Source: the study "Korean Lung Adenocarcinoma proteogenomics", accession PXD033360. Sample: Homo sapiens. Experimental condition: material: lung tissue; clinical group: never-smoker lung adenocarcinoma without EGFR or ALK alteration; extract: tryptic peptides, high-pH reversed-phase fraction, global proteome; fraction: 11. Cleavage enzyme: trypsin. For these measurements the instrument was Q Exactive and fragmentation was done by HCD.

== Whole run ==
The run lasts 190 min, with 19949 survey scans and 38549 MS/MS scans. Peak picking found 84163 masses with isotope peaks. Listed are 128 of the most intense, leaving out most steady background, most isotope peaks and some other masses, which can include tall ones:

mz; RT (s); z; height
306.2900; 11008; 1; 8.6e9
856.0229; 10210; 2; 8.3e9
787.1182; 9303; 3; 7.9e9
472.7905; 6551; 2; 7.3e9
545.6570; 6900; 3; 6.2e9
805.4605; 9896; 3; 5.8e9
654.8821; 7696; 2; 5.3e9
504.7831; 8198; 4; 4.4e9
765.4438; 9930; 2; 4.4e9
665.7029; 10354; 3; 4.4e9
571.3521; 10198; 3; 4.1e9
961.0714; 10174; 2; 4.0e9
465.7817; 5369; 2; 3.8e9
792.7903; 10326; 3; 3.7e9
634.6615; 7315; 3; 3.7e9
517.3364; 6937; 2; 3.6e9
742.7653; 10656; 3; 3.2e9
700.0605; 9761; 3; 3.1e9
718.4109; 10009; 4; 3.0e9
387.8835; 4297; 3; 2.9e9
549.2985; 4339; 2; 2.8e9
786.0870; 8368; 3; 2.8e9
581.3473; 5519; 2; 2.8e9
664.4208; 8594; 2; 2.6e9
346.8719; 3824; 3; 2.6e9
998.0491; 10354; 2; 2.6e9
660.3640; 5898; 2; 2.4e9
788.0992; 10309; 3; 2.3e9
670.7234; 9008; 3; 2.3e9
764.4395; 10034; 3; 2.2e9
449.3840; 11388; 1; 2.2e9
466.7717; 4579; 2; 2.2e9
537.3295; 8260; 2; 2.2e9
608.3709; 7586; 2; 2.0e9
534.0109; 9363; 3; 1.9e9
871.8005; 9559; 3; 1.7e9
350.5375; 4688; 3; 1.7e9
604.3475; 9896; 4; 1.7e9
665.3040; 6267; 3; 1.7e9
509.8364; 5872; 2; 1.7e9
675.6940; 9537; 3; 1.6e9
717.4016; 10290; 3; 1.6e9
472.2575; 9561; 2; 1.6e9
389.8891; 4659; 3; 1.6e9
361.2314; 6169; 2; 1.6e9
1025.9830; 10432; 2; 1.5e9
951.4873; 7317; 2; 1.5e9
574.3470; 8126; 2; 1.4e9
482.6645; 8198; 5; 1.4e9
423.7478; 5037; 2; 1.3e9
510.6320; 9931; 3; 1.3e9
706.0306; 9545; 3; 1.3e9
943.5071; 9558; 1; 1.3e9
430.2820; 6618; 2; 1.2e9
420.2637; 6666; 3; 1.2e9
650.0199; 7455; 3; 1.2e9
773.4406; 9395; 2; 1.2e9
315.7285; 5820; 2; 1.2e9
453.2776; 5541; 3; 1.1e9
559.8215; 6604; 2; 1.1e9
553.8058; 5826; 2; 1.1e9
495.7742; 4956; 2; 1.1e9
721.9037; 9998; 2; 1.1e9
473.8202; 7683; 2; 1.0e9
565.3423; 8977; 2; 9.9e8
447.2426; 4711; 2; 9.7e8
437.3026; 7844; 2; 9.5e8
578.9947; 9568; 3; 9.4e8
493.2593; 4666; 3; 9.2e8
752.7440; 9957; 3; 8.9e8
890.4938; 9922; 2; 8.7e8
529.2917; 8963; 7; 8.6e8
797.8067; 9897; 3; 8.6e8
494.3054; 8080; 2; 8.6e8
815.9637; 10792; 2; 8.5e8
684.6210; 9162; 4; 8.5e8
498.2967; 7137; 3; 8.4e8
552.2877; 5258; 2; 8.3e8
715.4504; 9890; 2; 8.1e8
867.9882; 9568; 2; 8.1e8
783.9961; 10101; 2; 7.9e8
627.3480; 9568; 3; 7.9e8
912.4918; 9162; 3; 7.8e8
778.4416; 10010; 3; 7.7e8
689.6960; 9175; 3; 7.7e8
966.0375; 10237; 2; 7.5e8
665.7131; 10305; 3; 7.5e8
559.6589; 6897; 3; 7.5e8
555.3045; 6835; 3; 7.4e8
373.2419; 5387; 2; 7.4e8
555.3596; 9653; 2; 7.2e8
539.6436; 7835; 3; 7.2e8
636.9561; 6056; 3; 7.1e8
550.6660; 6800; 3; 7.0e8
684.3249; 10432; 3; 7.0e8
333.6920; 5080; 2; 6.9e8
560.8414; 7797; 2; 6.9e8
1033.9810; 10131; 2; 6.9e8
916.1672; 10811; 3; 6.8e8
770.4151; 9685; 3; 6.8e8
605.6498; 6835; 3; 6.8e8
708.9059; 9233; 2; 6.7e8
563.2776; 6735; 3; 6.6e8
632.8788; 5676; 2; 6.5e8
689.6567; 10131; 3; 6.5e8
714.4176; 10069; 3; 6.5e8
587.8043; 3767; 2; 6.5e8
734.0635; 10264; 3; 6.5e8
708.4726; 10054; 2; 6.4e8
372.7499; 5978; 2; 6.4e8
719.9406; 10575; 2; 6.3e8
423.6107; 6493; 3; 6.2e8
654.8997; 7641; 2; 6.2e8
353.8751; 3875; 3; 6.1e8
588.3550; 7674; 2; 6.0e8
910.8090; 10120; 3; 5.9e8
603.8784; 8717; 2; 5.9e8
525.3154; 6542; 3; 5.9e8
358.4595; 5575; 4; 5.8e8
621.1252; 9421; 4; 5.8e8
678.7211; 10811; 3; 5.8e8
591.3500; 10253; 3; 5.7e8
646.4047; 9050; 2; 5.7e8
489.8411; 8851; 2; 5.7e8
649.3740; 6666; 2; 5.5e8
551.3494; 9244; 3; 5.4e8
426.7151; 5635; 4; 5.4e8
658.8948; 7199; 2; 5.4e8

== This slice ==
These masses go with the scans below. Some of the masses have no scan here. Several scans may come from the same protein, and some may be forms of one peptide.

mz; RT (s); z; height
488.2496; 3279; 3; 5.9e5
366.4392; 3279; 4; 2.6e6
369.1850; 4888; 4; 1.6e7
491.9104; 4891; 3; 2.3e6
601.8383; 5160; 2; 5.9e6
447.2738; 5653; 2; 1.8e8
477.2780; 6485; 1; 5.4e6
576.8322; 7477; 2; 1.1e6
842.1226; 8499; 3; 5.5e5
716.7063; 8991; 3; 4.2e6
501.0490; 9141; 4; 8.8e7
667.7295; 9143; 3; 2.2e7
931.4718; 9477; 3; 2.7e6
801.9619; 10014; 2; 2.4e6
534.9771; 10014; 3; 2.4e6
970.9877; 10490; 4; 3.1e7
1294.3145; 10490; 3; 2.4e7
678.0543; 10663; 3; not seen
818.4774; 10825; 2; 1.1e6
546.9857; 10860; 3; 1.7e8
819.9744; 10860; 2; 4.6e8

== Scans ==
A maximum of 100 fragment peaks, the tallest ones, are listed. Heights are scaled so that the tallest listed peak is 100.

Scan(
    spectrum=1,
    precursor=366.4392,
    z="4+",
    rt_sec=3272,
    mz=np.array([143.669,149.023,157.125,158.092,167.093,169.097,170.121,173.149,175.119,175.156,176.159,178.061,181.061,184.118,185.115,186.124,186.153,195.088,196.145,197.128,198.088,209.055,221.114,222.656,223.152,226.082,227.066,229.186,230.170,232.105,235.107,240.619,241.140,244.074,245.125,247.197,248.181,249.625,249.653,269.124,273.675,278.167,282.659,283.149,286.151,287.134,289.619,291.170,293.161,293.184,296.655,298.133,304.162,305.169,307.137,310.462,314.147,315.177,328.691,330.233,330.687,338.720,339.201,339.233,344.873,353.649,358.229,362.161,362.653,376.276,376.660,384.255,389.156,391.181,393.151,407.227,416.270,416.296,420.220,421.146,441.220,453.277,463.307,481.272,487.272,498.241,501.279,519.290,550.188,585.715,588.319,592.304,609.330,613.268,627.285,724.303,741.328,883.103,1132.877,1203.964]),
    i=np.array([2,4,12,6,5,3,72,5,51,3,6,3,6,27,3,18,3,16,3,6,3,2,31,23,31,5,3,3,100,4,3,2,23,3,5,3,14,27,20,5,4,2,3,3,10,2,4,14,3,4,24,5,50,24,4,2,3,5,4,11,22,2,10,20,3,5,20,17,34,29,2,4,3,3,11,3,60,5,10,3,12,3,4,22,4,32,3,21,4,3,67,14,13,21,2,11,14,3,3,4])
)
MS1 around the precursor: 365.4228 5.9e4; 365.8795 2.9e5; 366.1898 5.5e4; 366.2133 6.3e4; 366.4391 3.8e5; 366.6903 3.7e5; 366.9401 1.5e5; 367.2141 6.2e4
Putative IDs:
1. [TMT6plex]-HNQLQDGHER (99%)
From: SWI/SNF-related matrix-associated actin-dependent regulator of chromatin subfamily D member 2 (SMARCD2, Q92925)
Explained peaks: 158.092 y1-NH3 | 175.119 y1 | 184.118 b1^2+ | 221.114 y3^2+ | 230.170 tag ion | 240.619 y4-H2O^2+ | 241.140 b2^2+ | 249.625 y4^2+ | 286.151 y2-H2O | 287.134 y2-NH3 | 296.655 b3-NH3^2+ | 298.133 y5-H2O^2+ | 304.162 y2 | 305.169 b3^2+ | 307.137 y5^2+ | 339.233 a1 | 362.161 y6-H2O^2+ | 362.653 y6-NH3^2+ | 441.220 y3 | 453.277 a2 | 481.272 b2 | 498.241 y4 | 592.304 b3-NH3 | 609.330 b3 | 613.268 y5 | 724.303 y6-NH3 | 741.328 y6

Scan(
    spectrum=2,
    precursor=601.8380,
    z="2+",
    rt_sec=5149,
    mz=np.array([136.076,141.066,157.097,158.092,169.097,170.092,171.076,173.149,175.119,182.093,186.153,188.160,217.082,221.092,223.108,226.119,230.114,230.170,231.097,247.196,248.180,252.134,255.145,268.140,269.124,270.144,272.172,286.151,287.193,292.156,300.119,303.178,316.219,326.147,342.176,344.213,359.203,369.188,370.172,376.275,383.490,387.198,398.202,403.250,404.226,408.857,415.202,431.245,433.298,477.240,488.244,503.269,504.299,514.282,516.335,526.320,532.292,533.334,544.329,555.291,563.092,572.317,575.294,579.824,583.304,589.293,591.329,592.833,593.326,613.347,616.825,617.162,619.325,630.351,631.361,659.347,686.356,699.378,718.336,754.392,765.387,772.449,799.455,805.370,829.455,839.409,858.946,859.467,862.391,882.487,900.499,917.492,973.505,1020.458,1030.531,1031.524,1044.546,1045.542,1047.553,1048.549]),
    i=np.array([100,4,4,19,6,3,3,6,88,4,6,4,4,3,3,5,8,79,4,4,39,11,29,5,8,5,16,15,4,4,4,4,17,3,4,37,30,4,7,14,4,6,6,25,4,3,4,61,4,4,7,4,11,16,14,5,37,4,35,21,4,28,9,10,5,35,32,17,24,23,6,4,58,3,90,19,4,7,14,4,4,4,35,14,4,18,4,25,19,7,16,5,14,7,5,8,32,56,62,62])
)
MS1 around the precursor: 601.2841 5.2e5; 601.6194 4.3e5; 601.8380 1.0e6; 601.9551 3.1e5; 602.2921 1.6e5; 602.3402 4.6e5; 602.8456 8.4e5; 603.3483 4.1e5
Putative IDs:
1. [TMT6plex]-NSLSPATQR (99%)
From: Leiomodin-1 (LMOD1, P29536)
Explained peaks: 158.092 y1-NH3 | 175.119 y1 | 230.170 tag ion | 252.134 internal PAT-H2O | 270.144 internal PAT | 286.151 y2-NH3 | 303.178 y2 | 316.219 a1 | 344.213 b1 | 387.198 y3-NH3 | 398.202 internal PATQ | 403.250 a2 | 404.226 y3 | 431.245 b2 | 516.335 a3 | 526.320 b3-H2O | 544.329 b3 | 555.291 y5-NH3 | 572.317 y5 | 592.833 precursor-H2O^2+ | 593.326 precursor-NH3^2+ | 613.347 b4-H2O | 631.361 b4 | 659.347 y6 | 799.455 b6 | 859.467 y8 | 882.487 b7-H2O | 900.499 b7
Likely also present: [TMT6plex]-GGSTSYGTGSETESPR/3 at m/z 601.29, with 272.172 y2 | 359.203 y3 | 488.244 y4 | 532.292 b4 | 589.293 y5 | 619.325 b5 | 718.336 y6 | 805.370 y7 | 839.409 b7 | 862.391 y8 | 1020.458 y10

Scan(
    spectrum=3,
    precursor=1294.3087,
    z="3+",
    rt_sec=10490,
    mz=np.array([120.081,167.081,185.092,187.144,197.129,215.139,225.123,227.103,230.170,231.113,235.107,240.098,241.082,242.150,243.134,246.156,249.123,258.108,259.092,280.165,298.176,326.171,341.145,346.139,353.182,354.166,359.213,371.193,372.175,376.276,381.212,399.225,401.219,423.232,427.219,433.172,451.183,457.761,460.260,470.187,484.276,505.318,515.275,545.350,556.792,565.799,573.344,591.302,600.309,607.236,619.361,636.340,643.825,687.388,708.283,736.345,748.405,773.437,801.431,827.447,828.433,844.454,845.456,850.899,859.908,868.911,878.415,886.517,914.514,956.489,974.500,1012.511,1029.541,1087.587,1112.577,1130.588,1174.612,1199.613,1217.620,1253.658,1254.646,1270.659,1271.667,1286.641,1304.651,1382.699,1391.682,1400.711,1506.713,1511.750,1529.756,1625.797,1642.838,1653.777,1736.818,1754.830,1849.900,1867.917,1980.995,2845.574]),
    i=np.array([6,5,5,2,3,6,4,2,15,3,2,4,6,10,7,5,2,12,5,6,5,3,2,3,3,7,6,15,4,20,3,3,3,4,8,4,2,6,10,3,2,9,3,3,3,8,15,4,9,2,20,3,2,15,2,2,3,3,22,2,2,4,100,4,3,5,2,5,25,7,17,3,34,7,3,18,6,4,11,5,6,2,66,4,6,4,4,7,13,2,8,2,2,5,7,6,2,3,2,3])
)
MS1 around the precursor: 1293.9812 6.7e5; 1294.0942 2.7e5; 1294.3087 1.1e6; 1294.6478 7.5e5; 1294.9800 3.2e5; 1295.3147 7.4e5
Putative IDs:
1. [TMT6plex]-ETINNLDTSSSDFTILQEIEEPSLEPENEK[TMT6plex] as its M+1 isotope (50%)
2. [TMT6plex]-ETINNLDTSSSDFTILQ[Deamidated]EIEEPSLEPENEK[TMT6plex] (50%)
Either deamidation, or the instrument picked a heavier isotope.
From: Scaffold attachment factor B1 (SAFB, Q15424)
Explained peaks, assuming the first: 120.081 Imm-F | 167.081 internal PS-H2O | 185.092 internal PS | 187.144 internal TI-CO | 197.129 internal TI-H2O | 215.139 internal TI | 225.123 internal EI-H2O | 227.103 internal EP | 230.170 tag ion | 231.113 internal FT-H2O | 240.098 internal QE-H2O | 241.082 internal EE-H2O | 242.150 internal LQ | 243.134 internal EI | 249.123 internal FT | 258.108 internal QE | 259.092 internal EE | 280.165 internal PSL-H2O | 298.176 internal PSL | 341.145 internal PEN | 353.182 internal LQE-H2O | 354.166 internal EIE-H2O | 359.213 b1 | 371.193 internal LQE | 372.175 internal EIE | 376.276 y1 | 423.232 y5^2+ | 427.219 internal EPSL | 451.183 internal SDFT | 460.260 b2 | 470.187 internal EPEN | 484.276 internal ILQE | 505.318 y2 | 545.350 a3 | 573.344 b3 | 619.361 y3 | 636.340 y9^2+ | 687.388 b4 | 748.405 y4 | 773.437 a5 | 801.431 b5 | 827.447 y5-H2O | 828.433 y5-NH3 | 845.456 y5 | 886.517 a6 | 914.514 b6 | 956.489 y6-H2O | 974.500 y6 | 1012.511 b7-NH3 | 1029.541 b7 | 1087.587 y7 | 1112.577 b8-H2O | 1130.588 b8 | 1174.612 y8 | 1199.613 b9-H2O | 1217.620 b9 | 1253.658 y9-H2O | 1254.646 y9-NH3 | 1271.667 y9 | 1286.641 b10-H2O | 1304.651 b10 | 1382.699 y10-H2O | 1391.682 b11 | 1400.711 y10 | 1506.713 b12 | 1511.750 y11-H2O | 1529.756 y11 | 1625.797 y12-NH3 | 1642.838 y12 | 1653.777 b13 | 1736.818 b14-H2O | 1754.830 b14 | 1849.900 b15-H2O | 1867.917 b15 | 1980.995 b16

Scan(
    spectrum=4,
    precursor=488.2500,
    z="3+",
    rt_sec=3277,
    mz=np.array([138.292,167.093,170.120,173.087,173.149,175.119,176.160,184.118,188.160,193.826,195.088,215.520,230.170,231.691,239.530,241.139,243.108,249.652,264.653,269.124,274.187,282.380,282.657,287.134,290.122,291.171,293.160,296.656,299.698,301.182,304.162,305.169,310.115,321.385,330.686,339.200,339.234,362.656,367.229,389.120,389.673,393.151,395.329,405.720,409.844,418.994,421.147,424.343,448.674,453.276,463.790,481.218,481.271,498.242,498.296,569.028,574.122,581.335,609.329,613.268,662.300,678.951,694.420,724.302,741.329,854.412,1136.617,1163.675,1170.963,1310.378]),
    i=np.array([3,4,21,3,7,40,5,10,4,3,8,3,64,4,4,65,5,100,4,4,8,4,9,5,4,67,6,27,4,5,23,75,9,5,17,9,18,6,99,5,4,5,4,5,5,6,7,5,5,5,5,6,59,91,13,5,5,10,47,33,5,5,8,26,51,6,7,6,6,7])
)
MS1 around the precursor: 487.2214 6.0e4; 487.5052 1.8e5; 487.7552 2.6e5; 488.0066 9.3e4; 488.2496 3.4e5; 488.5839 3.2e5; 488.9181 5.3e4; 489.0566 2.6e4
The same neutral mass as scan 1, in a different charge state and at about the same time. Shared peaks include that scan's b2^2+, b3, b3^2+, y1, y2, y4, y5 and y6.
Putative IDs:
1. [TMT6plex]-HNQLQDGHER (99%)
From: SWI/SNF-related matrix-associated actin-dependent regulator of chromatin subfamily D member 2 (SMARCD2, Q92925)
Explained peaks: 167.093 internal GH-CO | 175.119 y1 | 184.118 b1^2+ | 195.088 internal GH | 230.170 tag ion | 241.139 b2^2+ | 243.108 internal NQ | 287.134 y2-NH3 | 296.656 b3-NH3^2+ | 304.162 y2 | 305.169 b3^2+ | 310.115 internal DGH | 339.234 a1 | 362.656 y6-NH3^2+ | 367.229 b1 | 453.276 a2 | 481.218 y4-NH3 | 481.271 b2 | 498.242 y4 | 581.335 a3 | 609.329 b3 | 613.268 y5 | 724.302 y6-NH3 | 741.329 y6 | 854.412 y7

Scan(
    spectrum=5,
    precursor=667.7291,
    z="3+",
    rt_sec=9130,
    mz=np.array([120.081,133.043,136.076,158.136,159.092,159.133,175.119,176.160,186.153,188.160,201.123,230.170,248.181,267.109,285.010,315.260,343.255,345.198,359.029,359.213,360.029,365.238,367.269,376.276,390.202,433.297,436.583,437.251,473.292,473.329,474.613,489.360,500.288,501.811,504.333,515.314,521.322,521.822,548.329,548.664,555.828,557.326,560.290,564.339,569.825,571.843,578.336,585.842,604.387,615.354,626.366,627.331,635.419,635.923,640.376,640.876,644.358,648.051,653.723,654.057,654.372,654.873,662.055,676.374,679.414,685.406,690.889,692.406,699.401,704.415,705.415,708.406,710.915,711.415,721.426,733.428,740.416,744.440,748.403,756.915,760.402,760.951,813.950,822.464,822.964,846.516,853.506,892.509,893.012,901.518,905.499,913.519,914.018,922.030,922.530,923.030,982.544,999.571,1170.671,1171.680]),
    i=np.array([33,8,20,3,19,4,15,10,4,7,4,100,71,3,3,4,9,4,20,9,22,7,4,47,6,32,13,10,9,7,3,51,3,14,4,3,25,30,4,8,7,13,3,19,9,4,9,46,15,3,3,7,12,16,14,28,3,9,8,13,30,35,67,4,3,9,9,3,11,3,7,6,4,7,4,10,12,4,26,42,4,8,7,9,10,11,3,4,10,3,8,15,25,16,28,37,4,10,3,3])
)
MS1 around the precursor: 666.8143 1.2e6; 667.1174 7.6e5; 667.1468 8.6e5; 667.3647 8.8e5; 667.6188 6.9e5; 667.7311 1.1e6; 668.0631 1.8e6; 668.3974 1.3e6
Putative IDs:
1. [TMT6plex]-ERELIERLEDLK[TMT6plex] (99%)
From: Calcium uniporter protein, mitochondrial (MCU, Q8NE86)
Explained peaks: 230.170 tag ion | 359.213 b1 | 376.276 y1 | 489.360 y2 | 500.288 b6^2+ | 501.811 y6^2+ | 515.314 b2 | 548.329 y11^3+ | 557.326 y7-H2O^2+ | 569.825 b7-NH3^2+ | 578.336 b7^2+ | 604.387 y3 | 626.366 b8-NH3^2+ | 627.331 b3-NH3 | 644.358 b3 | 662.055 precursor-NH3^3+ | 679.414 y9^2+ | 690.889 b9-NH3^2+ | 699.401 b9^2+ | 733.428 y4 | 740.416 b4-NH3 | 748.403 b10-NH3^2+ | 756.915 b10^2+ | 846.516 y5 | 853.506 b5-NH3 | 982.544 b6-NH3 | 999.571 b6

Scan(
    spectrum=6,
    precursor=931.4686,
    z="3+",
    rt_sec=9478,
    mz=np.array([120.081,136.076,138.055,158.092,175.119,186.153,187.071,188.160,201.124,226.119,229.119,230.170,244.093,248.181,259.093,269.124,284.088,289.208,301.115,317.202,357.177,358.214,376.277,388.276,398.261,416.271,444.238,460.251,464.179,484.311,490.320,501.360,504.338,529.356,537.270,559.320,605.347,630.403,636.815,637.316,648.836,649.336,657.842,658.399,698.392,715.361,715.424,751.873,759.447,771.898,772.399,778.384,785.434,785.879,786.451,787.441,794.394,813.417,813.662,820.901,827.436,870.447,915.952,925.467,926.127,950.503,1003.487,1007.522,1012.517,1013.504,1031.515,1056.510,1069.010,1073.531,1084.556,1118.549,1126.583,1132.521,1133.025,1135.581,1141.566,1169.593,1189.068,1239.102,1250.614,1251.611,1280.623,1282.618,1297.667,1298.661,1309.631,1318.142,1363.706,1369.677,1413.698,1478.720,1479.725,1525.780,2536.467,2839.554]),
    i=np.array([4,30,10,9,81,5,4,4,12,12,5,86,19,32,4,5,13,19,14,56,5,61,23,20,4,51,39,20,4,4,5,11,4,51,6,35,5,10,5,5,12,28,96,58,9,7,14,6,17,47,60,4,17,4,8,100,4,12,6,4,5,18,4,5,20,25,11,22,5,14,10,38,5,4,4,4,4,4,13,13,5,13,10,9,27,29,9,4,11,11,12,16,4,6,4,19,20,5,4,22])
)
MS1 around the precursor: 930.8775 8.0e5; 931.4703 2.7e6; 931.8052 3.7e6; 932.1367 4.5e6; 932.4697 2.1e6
Putative IDs:
1. [TMT6plex]-SVLEEYGQDLDQLGEGDRVGVER (99%)
From: Neuralized-like protein 4 (NEURL4, Q96JN8)
Explained peaks: 136.076 Imm-Y | 158.092 y1-NH3 | 175.119 y1 | 187.071 internal GE | 201.124 internal DL-CO | 229.119 internal DL | 230.170 tag ion | 244.093 internal QD | 259.093 internal EE | 289.208 a1 | 301.115 internal GQD | 317.202 b1 | 357.177 internal QDL | 358.214 y6^2+ | 388.276 a2 | 398.261 b2-H2O | 416.271 b2 | 444.238 y8^2+ | 460.251 y4 | 464.179 internal YGQD | 501.360 a3 | 529.356 b3 | 537.270 y10^2+ | 559.320 y5 | 630.403 a4 | 648.836 y12-H2O^2+ | 657.842 y12^2+ | 658.399 b4 | 698.392 y6-NH3 | 715.361 y13^2+ | 715.424 y6 | 759.447 a5 | 771.898 y14^2+ | 772.399 y14^2+ isotope | 787.441 b5 | 813.417 y7-NH3 | 820.901 y15-NH3^2+ | 870.447 y8-NH3 | 925.467 precursor-H2O^3+ | 950.503 b6 | 1003.487 y18^2+ | 1007.522 b7 | 1056.510 y10-NH3 | 1073.531 y10 | 1118.549 b8-NH3 | 1132.521 y20^2+ | 1135.581 b8 | 1169.593 y11-NH3 | 1189.068 y21^2+ | 1250.614 b9 | 1251.611 b9 isotope | 1363.706 b10 | 1478.720 b11 | 1479.725 b11 isotope

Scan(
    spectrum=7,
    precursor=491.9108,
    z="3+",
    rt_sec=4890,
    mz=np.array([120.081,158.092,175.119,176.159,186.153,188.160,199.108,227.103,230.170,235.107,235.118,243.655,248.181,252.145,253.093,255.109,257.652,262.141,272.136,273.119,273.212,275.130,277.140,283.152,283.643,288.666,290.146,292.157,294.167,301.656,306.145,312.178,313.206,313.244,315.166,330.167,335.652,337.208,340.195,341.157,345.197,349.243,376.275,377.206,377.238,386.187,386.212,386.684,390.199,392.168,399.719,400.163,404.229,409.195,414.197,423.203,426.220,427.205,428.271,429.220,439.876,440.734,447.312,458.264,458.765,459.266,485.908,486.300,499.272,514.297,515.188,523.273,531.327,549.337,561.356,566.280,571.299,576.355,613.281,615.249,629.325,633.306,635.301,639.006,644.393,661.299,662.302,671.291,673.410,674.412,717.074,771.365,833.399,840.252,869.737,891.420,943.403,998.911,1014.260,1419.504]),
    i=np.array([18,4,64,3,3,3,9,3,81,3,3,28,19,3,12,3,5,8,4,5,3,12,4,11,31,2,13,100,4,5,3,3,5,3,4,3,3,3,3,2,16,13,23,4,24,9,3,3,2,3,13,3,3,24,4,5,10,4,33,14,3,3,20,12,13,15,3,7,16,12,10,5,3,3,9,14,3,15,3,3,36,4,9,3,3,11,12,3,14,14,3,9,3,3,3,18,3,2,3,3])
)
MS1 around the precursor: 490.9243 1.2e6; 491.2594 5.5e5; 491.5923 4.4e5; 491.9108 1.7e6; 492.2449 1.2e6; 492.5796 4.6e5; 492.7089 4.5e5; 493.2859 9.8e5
Putative IDs:
1. [TMT6plex]-FHDFDHRDR (99%)
From: Scaffold attachment factor B1 (SAFB, Q15424) (or a close relative)
Explained peaks: 120.081 Imm-F | 158.092 y1-NH3 | 175.119 y1 | 230.170 tag ion | 257.652 b2^2+ | 272.136 y2-H2O | 273.119 y2-NH3 | 283.152 y4-H2O^2+ | 283.643 y4-NH3^2+ | 290.146 y2 | 292.157 y4^2+ | 315.166 b3^2+ | 341.157 y5-NH3^2+ | 349.243 a1 | 377.238 b1 | 400.163 internal HDF | 409.195 internal DHR | 414.197 y6-H2O^2+ | 423.203 y6^2+ | 429.220 y3-NH3 | 485.908 precursor-H2O^3+ | 486.300 a2 | 514.297 b2 | 515.188 internal HDFD | 566.280 y4-NH3 | 629.325 b3 | 891.420 b5 | 943.403 y7-NH3

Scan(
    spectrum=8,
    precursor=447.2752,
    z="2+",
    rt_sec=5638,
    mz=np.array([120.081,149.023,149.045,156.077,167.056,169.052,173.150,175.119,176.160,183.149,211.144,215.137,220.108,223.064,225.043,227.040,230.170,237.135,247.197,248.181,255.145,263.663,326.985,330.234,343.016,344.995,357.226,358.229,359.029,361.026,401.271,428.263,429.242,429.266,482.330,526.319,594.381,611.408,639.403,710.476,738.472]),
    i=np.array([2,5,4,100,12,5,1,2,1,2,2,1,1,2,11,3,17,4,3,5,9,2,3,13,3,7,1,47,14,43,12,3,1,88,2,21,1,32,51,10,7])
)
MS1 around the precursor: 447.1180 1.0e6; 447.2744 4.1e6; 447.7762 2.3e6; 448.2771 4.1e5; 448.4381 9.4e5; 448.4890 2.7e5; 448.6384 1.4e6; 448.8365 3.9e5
Putative IDs: not identified

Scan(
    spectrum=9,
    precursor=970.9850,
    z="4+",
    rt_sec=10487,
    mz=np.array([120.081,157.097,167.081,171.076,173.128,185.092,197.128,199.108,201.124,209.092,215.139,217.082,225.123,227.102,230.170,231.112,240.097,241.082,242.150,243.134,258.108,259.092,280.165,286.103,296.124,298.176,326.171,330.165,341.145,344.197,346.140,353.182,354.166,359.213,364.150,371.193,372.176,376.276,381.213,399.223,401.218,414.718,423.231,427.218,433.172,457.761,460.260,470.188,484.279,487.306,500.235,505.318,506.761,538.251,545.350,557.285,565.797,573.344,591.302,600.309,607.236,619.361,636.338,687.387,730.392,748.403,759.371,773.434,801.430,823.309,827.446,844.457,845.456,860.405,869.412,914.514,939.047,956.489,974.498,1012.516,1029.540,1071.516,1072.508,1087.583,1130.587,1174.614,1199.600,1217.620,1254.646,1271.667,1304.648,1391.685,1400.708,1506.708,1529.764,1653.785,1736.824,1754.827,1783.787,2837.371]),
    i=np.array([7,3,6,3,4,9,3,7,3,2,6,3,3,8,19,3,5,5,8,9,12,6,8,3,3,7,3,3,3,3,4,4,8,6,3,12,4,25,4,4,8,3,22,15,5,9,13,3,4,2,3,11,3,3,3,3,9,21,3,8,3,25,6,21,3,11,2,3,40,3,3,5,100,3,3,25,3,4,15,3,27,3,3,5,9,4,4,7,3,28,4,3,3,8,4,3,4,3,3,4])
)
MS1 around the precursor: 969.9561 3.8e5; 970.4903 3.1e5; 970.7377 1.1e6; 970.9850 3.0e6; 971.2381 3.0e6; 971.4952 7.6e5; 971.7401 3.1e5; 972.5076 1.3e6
Putative IDs:
1. [TMT6plex]-ETINNLDTSSSDFTILQEIEEPSLEPENEK[TMT6plex] as its M+1 isotope (85%)
2. [TMT6plex]-ETINNLDTSSSDFTILQ[Deamidated]EIEEPSLEPENEK[TMT6plex] (15%)
Either deamidation, or the instrument picked a heavier isotope.
From: Scaffold attachment factor B1 (SAFB, Q15424)
Explained peaks, assuming the first: 120.081 Imm-F | 157.097 internal PS-CO | 167.081 internal PS-H2O | 173.128 internal SL-CO | 185.092 internal PS | 197.128 internal TI-H2O | 199.108 internal EP-CO | 201.124 internal SL | 209.092 internal EP-H2O | 215.139 internal TI | 217.082 internal DT | 225.123 internal EI-H2O | 227.102 internal EP | 230.170 tag ion | 240.097 internal QE-H2O | 241.082 internal EE-H2O | 242.150 internal LQ | 243.134 internal EI | 258.108 internal QE | 259.092 internal EE | 280.165 internal PSL-H2O | 298.176 internal PSL | 330.165 internal LDT | 341.145 internal PEN | 346.140 internal DFT-H2O | 353.182 internal LQE-H2O | 354.166 internal EIE-H2O | 359.213 b1 | 364.150 internal DFT | 371.193 internal LQE | 372.176 internal EIE | 376.276 y1 | 414.718 y5-NH3^2+ | 423.231 y5^2+ | 427.218 internal EPSL | 460.260 b2 | 470.188 internal EPEN | 484.279 internal ILQE | 487.306 y2-H2O | 500.235 internal QEIE | 505.318 y2 | 545.350 a3 | 573.344 b3 | 619.361 y3 | 636.338 y9^2+ | 687.387 b4 | 730.392 y4-H2O | 748.403 y4 | 773.434 a5 | 801.430 b5 | 827.446 y5-H2O | 845.456 y5 | 914.514 b6 | 956.489 y6-H2O | 974.498 y6 | 1012.516 b7-NH3 | 1029.540 b7 | 1087.583 y7 | 1130.587 b8 | 1174.614 y8 | 1199.600 b9-H2O | 1217.620 b9 | 1254.646 y9-NH3 | 1271.667 y9 | 1304.648 b10 | 1391.685 b11 | 1400.708 y10 | 1506.708 b12 | 1529.764 y11 | 1653.785 b13 | 1736.824 b14-H2O | 1754.827 b14

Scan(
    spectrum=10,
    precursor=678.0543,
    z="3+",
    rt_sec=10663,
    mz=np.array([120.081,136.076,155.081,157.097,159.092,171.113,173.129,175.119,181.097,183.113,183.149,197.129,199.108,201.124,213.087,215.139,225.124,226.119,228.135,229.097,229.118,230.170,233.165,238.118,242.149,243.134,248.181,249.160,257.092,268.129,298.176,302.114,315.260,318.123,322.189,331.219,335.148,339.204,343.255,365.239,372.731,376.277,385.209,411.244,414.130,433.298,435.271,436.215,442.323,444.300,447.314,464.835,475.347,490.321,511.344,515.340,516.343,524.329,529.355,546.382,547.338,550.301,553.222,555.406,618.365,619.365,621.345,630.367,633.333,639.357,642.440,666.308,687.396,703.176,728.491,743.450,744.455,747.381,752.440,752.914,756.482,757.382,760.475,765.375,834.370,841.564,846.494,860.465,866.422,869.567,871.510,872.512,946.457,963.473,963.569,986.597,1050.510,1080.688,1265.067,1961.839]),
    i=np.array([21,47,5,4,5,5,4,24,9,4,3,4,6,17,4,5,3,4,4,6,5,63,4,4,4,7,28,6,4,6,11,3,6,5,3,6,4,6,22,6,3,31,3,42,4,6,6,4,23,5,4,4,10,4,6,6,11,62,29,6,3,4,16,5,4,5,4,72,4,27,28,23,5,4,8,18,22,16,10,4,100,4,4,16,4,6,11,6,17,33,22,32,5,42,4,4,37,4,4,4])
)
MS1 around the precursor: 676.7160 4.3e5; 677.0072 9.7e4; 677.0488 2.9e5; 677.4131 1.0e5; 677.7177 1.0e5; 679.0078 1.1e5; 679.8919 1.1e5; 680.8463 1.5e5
Putative IDs:
1. [TMT6plex]-LVSLNLLSPTVLSMC[Carbamidomethyl]R (99%)
From: Alpha-ketoglutarate-dependent dioxygenase alkB homolog 4 (ALKBH4, Q9NXW9)
Explained peaks: 175.119 y1 | 230.170 tag ion | 298.176 internal LSP | 315.260 a1 | 318.123 y2-NH3 | 335.148 y2 | 343.255 b1 | 385.209 internal SPTV | 442.323 b2 | 511.344 b3-H2O | 529.355 b3 | 553.222 y4 | 642.440 b4 | 666.308 y5 | 728.491 a5 | 756.482 b5 | 765.375 y6 | 866.422 y7 | 869.567 b6 | 946.457 y8-NH3 | 963.473 y8 | 1050.510 y9

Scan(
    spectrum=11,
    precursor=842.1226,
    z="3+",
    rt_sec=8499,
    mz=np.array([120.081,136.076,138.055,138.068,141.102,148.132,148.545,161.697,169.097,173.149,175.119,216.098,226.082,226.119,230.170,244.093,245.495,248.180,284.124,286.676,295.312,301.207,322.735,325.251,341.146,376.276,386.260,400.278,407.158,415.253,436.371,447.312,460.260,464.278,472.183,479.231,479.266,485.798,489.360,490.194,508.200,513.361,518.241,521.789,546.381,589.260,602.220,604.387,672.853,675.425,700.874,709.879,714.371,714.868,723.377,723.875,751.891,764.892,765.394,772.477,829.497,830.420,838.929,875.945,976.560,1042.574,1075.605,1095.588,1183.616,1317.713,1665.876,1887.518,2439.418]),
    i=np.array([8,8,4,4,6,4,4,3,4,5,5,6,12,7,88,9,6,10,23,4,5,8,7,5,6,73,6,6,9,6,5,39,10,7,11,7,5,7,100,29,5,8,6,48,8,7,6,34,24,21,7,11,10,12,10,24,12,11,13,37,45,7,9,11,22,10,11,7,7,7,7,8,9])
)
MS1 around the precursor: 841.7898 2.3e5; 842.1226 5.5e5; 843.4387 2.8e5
Putative IDs:
1. [TMT6plex]-AVLREEDTSNTTFGPADLK[TMT6plex] as its M+2 isotope (99%)
From: Nucleosome-remodeling factor subunit BPTF (BPTF, Q12830)
Explained peaks: 120.081 Imm-F | 141.102 internal PA-CO | 169.097 internal PA | 216.098 internal NT | 226.119 internal GPA | 230.170 tag ion | 284.124 internal PAD | 301.207 b1 | 341.146 internal GPAD | 376.276 y1 | 400.278 b2 | 415.253 y6^2+ | 464.278 b6^2+ | 489.360 y2 | 513.361 b3 | 521.789 b7^2+ | 604.387 y3 | 672.853 b10^2+ | 675.425 y4 | 714.371 b11-H2O^2+ | 714.868 b11-NH3^2+ | 723.377 b11^2+ | 723.875 b11^2+ isotope | 764.892 b12-H2O^2+ | 765.394 b12-H2O^2+ isotope | 772.477 y5 | 829.497 y6 | 838.929 b13-NH3^2+ | 875.945 b14^2+ | 976.560 y7 | 1042.574 b7

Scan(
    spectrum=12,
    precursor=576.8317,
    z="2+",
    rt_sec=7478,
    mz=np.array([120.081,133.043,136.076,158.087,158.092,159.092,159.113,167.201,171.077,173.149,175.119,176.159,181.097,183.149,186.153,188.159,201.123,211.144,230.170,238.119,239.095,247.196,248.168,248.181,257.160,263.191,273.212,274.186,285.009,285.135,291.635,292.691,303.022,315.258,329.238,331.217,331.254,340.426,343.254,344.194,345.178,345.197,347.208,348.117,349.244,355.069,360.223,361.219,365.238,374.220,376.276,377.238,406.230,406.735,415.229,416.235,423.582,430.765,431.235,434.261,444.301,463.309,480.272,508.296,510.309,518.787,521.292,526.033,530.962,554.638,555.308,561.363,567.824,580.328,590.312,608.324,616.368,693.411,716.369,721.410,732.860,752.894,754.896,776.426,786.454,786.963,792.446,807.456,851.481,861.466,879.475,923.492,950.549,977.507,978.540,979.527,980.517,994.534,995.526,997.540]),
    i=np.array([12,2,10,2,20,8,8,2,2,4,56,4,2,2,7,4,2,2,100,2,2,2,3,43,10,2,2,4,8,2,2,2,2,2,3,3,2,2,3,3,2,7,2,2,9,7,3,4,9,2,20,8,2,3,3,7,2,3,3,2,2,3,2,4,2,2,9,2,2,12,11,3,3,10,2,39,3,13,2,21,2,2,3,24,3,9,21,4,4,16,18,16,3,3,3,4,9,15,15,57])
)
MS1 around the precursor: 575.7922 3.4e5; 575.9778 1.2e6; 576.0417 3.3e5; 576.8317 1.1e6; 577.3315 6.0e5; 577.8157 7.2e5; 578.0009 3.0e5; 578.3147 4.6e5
Putative IDs:
1. [TMT6plex]-FGSSIASVR (99%)
From: Integrin alpha-11 (ITGA11, Q9UKX5)
Explained peaks: 120.081 Imm-F | 158.092 y1-NH3 | 175.119 y1 | 230.170 tag ion | 257.160 y2-NH3 | 274.186 y2 | 344.194 y3-NH3 | 345.178 internal GSSI | 349.244 a1 | 361.219 y3 | 377.238 b1 | 415.229 y4-NH3 | 434.261 b2 | 521.292 b3 | 567.824 precursor-H2O^2+ | 580.328 a4 | 590.312 b4-H2O | 608.324 b4 | 693.411 a5 | 721.410 b5 | 776.426 y8 | 792.446 b6 | 851.481 a7 | 861.466 b7-H2O | 879.475 b7 | 950.549 a8 | 978.540 b8

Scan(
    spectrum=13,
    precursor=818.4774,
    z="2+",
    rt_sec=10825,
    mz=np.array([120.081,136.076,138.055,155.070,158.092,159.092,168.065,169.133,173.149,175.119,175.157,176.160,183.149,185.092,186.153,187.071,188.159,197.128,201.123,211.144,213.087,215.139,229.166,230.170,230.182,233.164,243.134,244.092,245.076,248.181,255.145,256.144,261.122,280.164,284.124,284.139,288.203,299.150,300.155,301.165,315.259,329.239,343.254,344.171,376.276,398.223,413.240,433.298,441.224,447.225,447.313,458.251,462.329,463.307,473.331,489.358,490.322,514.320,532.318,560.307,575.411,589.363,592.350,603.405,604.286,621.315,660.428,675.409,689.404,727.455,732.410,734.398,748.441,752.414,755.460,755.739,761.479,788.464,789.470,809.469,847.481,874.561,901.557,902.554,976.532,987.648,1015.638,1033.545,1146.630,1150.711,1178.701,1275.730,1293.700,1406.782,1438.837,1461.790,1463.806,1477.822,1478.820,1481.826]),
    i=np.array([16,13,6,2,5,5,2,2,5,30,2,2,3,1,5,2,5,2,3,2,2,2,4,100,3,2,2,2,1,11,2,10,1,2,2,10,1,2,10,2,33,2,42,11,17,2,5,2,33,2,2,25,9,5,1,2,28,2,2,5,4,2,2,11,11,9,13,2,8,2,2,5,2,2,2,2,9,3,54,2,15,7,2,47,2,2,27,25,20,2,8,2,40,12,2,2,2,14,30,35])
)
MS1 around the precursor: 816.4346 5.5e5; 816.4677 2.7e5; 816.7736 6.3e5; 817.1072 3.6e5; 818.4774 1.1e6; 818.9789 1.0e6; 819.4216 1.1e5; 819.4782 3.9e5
Putative IDs:
1. [TMT6plex]-LFLGELIYPWR (99%)
From: Isoform 2 of Phosphatidylinositol N-acetylglucosaminyltransferase subunit Q (PIGQ, Q9BRB3-2)
Explained peaks: 120.081 Imm-F | 136.076 Imm-Y | 158.092 y1-NH3 | 159.092 Imm-W | 175.119 y1 | 187.071 internal GE | 215.139 internal EL-CO | 230.170 tag ion | 243.134 internal EL | 256.144 internal PW-CO | 261.122 internal YP | 284.139 internal PW | 300.155 internal LGE | 315.259 a1 | 343.254 b1 | 344.171 y2-NH3 | 413.240 internal LGEL | 441.224 y3-NH3 | 447.225 internal FLGE | 458.251 y3 | 462.329 a2 | 490.322 b2 | 575.411 a3 | 603.405 b3 | 604.286 y4-NH3 | 621.315 y4 | 660.428 b4 | 734.398 y5 | 761.479 a5 | 789.470 b5 | 809.469 precursor-H2O^2+ | 847.481 y6 | 874.561 a6 | 902.554 b6 | 976.532 y7 | 987.648 a7 | 1015.638 b7 | 1033.545 y8 | 1146.630 y9 | 1150.711 a8 | 1178.701 b8 | 1293.700 y10

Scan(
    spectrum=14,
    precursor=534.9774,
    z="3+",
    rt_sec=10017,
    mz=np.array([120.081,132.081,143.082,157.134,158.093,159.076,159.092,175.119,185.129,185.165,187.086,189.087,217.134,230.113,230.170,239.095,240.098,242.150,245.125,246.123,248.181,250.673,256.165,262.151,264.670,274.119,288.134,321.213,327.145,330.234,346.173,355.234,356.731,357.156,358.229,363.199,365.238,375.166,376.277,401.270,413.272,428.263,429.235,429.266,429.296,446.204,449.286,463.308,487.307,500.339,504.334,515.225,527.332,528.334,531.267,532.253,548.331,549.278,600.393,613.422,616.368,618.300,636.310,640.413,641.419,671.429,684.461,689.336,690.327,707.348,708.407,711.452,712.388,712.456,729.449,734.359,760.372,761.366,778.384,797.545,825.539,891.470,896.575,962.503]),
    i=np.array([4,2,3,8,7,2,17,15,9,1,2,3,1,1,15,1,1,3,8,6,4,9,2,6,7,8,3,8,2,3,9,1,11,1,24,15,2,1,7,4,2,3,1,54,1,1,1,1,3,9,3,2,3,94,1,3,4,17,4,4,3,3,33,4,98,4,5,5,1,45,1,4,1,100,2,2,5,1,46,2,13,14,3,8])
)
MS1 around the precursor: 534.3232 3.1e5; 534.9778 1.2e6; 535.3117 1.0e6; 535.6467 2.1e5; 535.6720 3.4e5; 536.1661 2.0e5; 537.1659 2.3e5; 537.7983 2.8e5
Putative IDs:
1. [TMT6plex]-QAVLALAASWTSR (99%)
From: Actin-related protein 3 (ACTR3, P61158) (or a close relative)
Explained peaks: 143.082 internal AA | 157.134 internal LA-CO | 158.093 y1-NH3 | 159.076 internal AS | 159.092 Imm-W | 175.119 y1 | 185.129 internal LA | 189.087 internal TS | 230.113 internal AAS | 230.170 tag ion | 245.125 y2-NH3 | 246.123 internal SW-CO | 256.165 internal ALA | 262.151 y2 | 274.119 internal SW | 288.134 internal WT | 330.234 a1 | 346.173 y3-NH3 | 355.234 internal AVLA | 357.156 internal SWT-H2O | 358.229 b1 | 363.199 y3 | 375.166 internal SWT | 401.270 a2 | 429.266 b2 | 446.204 internal ASWT | 500.339 a3 | 528.334 b3 | 531.267 y4-H2O | 532.253 y4-NH3 | 549.278 y4 | 613.422 a4 | 618.300 y5-H2O | 636.310 y5 | 641.419 b4 | 684.461 a5 | 689.336 y6-H2O | 690.327 y6-NH3 | 707.348 y6 | 712.456 b5 | 760.372 y7-H2O | 778.384 y7 | 797.545 a6 | 825.539 b6 | 891.470 y8 | 896.575 b7 | 962.503 y9

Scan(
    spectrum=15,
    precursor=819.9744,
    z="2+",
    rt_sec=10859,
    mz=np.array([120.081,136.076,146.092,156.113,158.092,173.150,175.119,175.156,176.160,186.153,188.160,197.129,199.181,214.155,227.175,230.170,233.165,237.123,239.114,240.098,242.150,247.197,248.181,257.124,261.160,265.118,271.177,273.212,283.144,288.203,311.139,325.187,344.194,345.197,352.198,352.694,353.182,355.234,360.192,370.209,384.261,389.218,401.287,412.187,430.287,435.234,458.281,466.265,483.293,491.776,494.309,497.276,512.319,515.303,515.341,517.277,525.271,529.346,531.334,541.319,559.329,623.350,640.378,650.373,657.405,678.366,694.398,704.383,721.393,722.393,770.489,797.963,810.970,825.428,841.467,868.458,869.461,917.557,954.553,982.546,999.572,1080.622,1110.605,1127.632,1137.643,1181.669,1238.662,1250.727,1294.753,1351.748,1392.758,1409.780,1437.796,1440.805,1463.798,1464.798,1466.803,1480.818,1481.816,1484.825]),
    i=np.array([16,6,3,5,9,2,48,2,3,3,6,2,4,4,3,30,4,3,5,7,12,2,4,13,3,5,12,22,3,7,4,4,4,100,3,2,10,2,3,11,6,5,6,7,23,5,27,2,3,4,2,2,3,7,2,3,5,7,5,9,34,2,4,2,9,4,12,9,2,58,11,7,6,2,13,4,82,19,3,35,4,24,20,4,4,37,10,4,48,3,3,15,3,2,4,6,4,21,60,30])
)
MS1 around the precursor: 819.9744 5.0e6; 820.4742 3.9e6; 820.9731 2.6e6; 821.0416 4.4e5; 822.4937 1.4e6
Putative IDs:
1. [TMT6plex]-DITYFIQQLLR (99%)
From: Actin-related protein 3 (ACTR3, P61158) (or a close relative)
Explained peaks: 120.081 Imm-F | 136.076 Imm-Y | 158.092 y1-NH3 | 175.119 y1 | 199.181 internal LL-CO | 214.155 internal IQ-CO | 227.175 internal LL | 230.170 tag ion | 233.165 internal FI-CO | 237.123 internal TY-CO | 242.150 internal IQ | 257.124 internal QQ | 261.160 internal FI | 265.118 internal TY | 271.177 y2-NH3 | 283.144 internal YF-CO | 288.203 y2 | 311.139 internal YF | 345.197 b1 | 355.234 internal QLL | 370.209 internal IQQ | 384.261 y3-NH3 | 389.218 internal FIQ | 401.287 y3 | 412.187 internal TYF | 430.287 a2 | 458.281 b2 | 483.293 internal IQQL | 512.319 y4-NH3 | 517.277 internal FIQQ | 525.271 internal ITYF | 529.346 y4 | 531.334 a3 | 541.319 b3-H2O | 559.329 b3 | 640.378 y5-NH3 | 657.405 y5 | 694.398 a4 | 704.383 b4-H2O | 722.393 b4 | 770.489 y6 | 810.970 precursor-H2O^2+ | 841.467 a5 | 869.461 b5 | 917.557 y7 | 954.553 a6 | 982.546 b6 | 1080.622 y8 | 1110.605 b7 | 1181.669 y9 | 1238.662 b8 | 1294.753 y10 | 1351.748 b9

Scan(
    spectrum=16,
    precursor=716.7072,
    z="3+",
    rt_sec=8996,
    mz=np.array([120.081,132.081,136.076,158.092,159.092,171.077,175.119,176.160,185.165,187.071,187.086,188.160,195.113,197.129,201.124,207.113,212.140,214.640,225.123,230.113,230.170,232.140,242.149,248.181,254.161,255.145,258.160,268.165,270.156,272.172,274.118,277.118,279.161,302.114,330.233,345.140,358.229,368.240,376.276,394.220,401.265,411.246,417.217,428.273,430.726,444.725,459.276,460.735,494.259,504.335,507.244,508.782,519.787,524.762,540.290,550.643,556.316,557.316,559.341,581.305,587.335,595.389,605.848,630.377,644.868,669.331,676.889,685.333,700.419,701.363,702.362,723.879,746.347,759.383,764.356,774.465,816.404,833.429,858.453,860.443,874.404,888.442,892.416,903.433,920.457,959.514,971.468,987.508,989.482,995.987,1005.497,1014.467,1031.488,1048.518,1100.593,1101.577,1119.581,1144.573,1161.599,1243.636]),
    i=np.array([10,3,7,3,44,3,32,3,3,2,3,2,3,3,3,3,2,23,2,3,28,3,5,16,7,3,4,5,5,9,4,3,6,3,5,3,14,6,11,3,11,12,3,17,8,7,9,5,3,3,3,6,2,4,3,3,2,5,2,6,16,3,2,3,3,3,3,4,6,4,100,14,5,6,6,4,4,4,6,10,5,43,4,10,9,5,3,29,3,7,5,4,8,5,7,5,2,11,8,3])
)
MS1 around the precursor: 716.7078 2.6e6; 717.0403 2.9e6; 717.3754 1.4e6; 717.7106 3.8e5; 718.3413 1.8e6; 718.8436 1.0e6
Putative IDs:
1. [TMT6plex]-QTQDWVLQSFEEPRR (99%)
From: Cingulin (CGN, Q9P2M7)
Explained peaks: 120.081 Imm-F | 158.092 y1-NH3 | 159.092 Imm-W | 175.119 y1 | 214.640 y3^2+ | 230.113 internal TQ | 230.170 tag ion | 242.149 internal LQ | 254.161 internal PR | 270.156 y4-H2O^2+ | 274.118 internal DW-CO | 277.118 internal FE | 279.161 y4^2+ | 302.114 internal DW | 330.233 a1 | 345.140 internal TQD | 358.229 b1 | 411.246 y3-NH3 | 417.217 y6^2+ | 428.273 y3 | 459.276 b2 | 460.735 y7^2+ | 524.762 y8^2+ | 540.290 y4-NH3 | 557.316 y4 | 559.341 a3 | 581.305 y9^2+ | 587.335 b3 | 669.331 y5-NH3 | 685.333 b4-NH3 | 702.362 b4 | 723.879 y11^2+ | 816.404 y6-NH3 | 833.429 y6 | 860.443 a5 | 888.442 b5 | 903.433 y7-NH3 | 920.457 y7 | 959.514 a6 | 987.508 b6 | 1031.488 y8-NH3 | 1048.518 y8 | 1100.593 b7 | 1144.573 y9-NH3 | 1161.599 y9 | 1243.636 y10-NH3

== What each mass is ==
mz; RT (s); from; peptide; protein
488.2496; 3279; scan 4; [TMT6plex]-HNQLQDGHER; SMARCD2
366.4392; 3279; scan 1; [TMT6plex]-HNQLQDGHER; SMARCD2
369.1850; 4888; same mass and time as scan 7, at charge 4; [TMT6plex]-FHDFDHRDR; SAFB (or a close relative)
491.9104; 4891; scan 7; [TMT6plex]-FHDFDHRDR; SAFB (or a close relative)
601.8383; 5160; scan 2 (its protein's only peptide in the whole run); [TMT6plex]-NSLSPATQR; LMOD1 (rests on one peptide)
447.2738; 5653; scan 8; not assigned; -
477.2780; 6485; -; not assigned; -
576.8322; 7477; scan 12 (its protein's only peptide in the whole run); [TMT6plex]-FGSSIASVR; ITGA11 (rests on one peptide)
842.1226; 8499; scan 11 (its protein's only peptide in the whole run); [TMT6plex]-AVLREEDTSNTTFGPADLK[TMT6plex] as its M+2 isotope; BPTF (rests on one peptide)
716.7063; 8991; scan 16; [TMT6plex]-QTQDWVLQSFEEPRR; CGN
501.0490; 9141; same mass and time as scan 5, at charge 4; [TMT6plex]-ERELIERLEDLK[TMT6plex]; MCU
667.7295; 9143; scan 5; [TMT6plex]-ERELIERLEDLK[TMT6plex]; MCU
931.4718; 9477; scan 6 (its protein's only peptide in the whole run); [TMT6plex]-SVLEEYGQDLDQLGEGDRVGVER; NEURL4 (rests on one peptide)
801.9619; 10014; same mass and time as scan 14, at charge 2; [TMT6plex]-QAVLALAASWTSR; ACTR3 (or a close relative)
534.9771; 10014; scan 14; [TMT6plex]-QAVLALAASWTSR; ACTR3 (or a close relative)
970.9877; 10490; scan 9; [TMT6plex]-ETINNLDTSSSDFTILQEIEEPSLEPENEK[TMT6plex] as its M+1 isotope; SAFB
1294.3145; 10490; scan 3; [TMT6plex]-ETINNLDTSSSDFTILQEIEEPSLEPENEK[TMT6plex] as its M+1 isotope (uncertain); SAFB
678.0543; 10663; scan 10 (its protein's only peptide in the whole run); [TMT6plex]-LVSLNLLSPTVLSMC[Carbamidomethyl]R; ALKBH4 (rests on one peptide)
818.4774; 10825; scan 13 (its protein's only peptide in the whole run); [TMT6plex]-LFLGELIYPWR; PIGQ (rests on one peptide)
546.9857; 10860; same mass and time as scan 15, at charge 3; [TMT6plex]-DITYFIQQLLR; ACTR3 (or a close relative)
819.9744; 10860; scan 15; [TMT6plex]-DITYFIQQLLR; ACTR3 (or a close relative)

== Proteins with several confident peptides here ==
- Scans 3, 7 and 9: 2 peptides of Scaffold attachment factor B1 (SAFB, Q15424). These scans cover residues 187-216 and 746-754 of its 915 residues. 1 of the peptides could also come from a close relative.
- Scans 14 and 15: 2 peptides of Actin-related protein 3 (ACTR3, P61158). These scans cover residues 144-156 and 199-209 of its 418 residues. Each could also come from a close relative.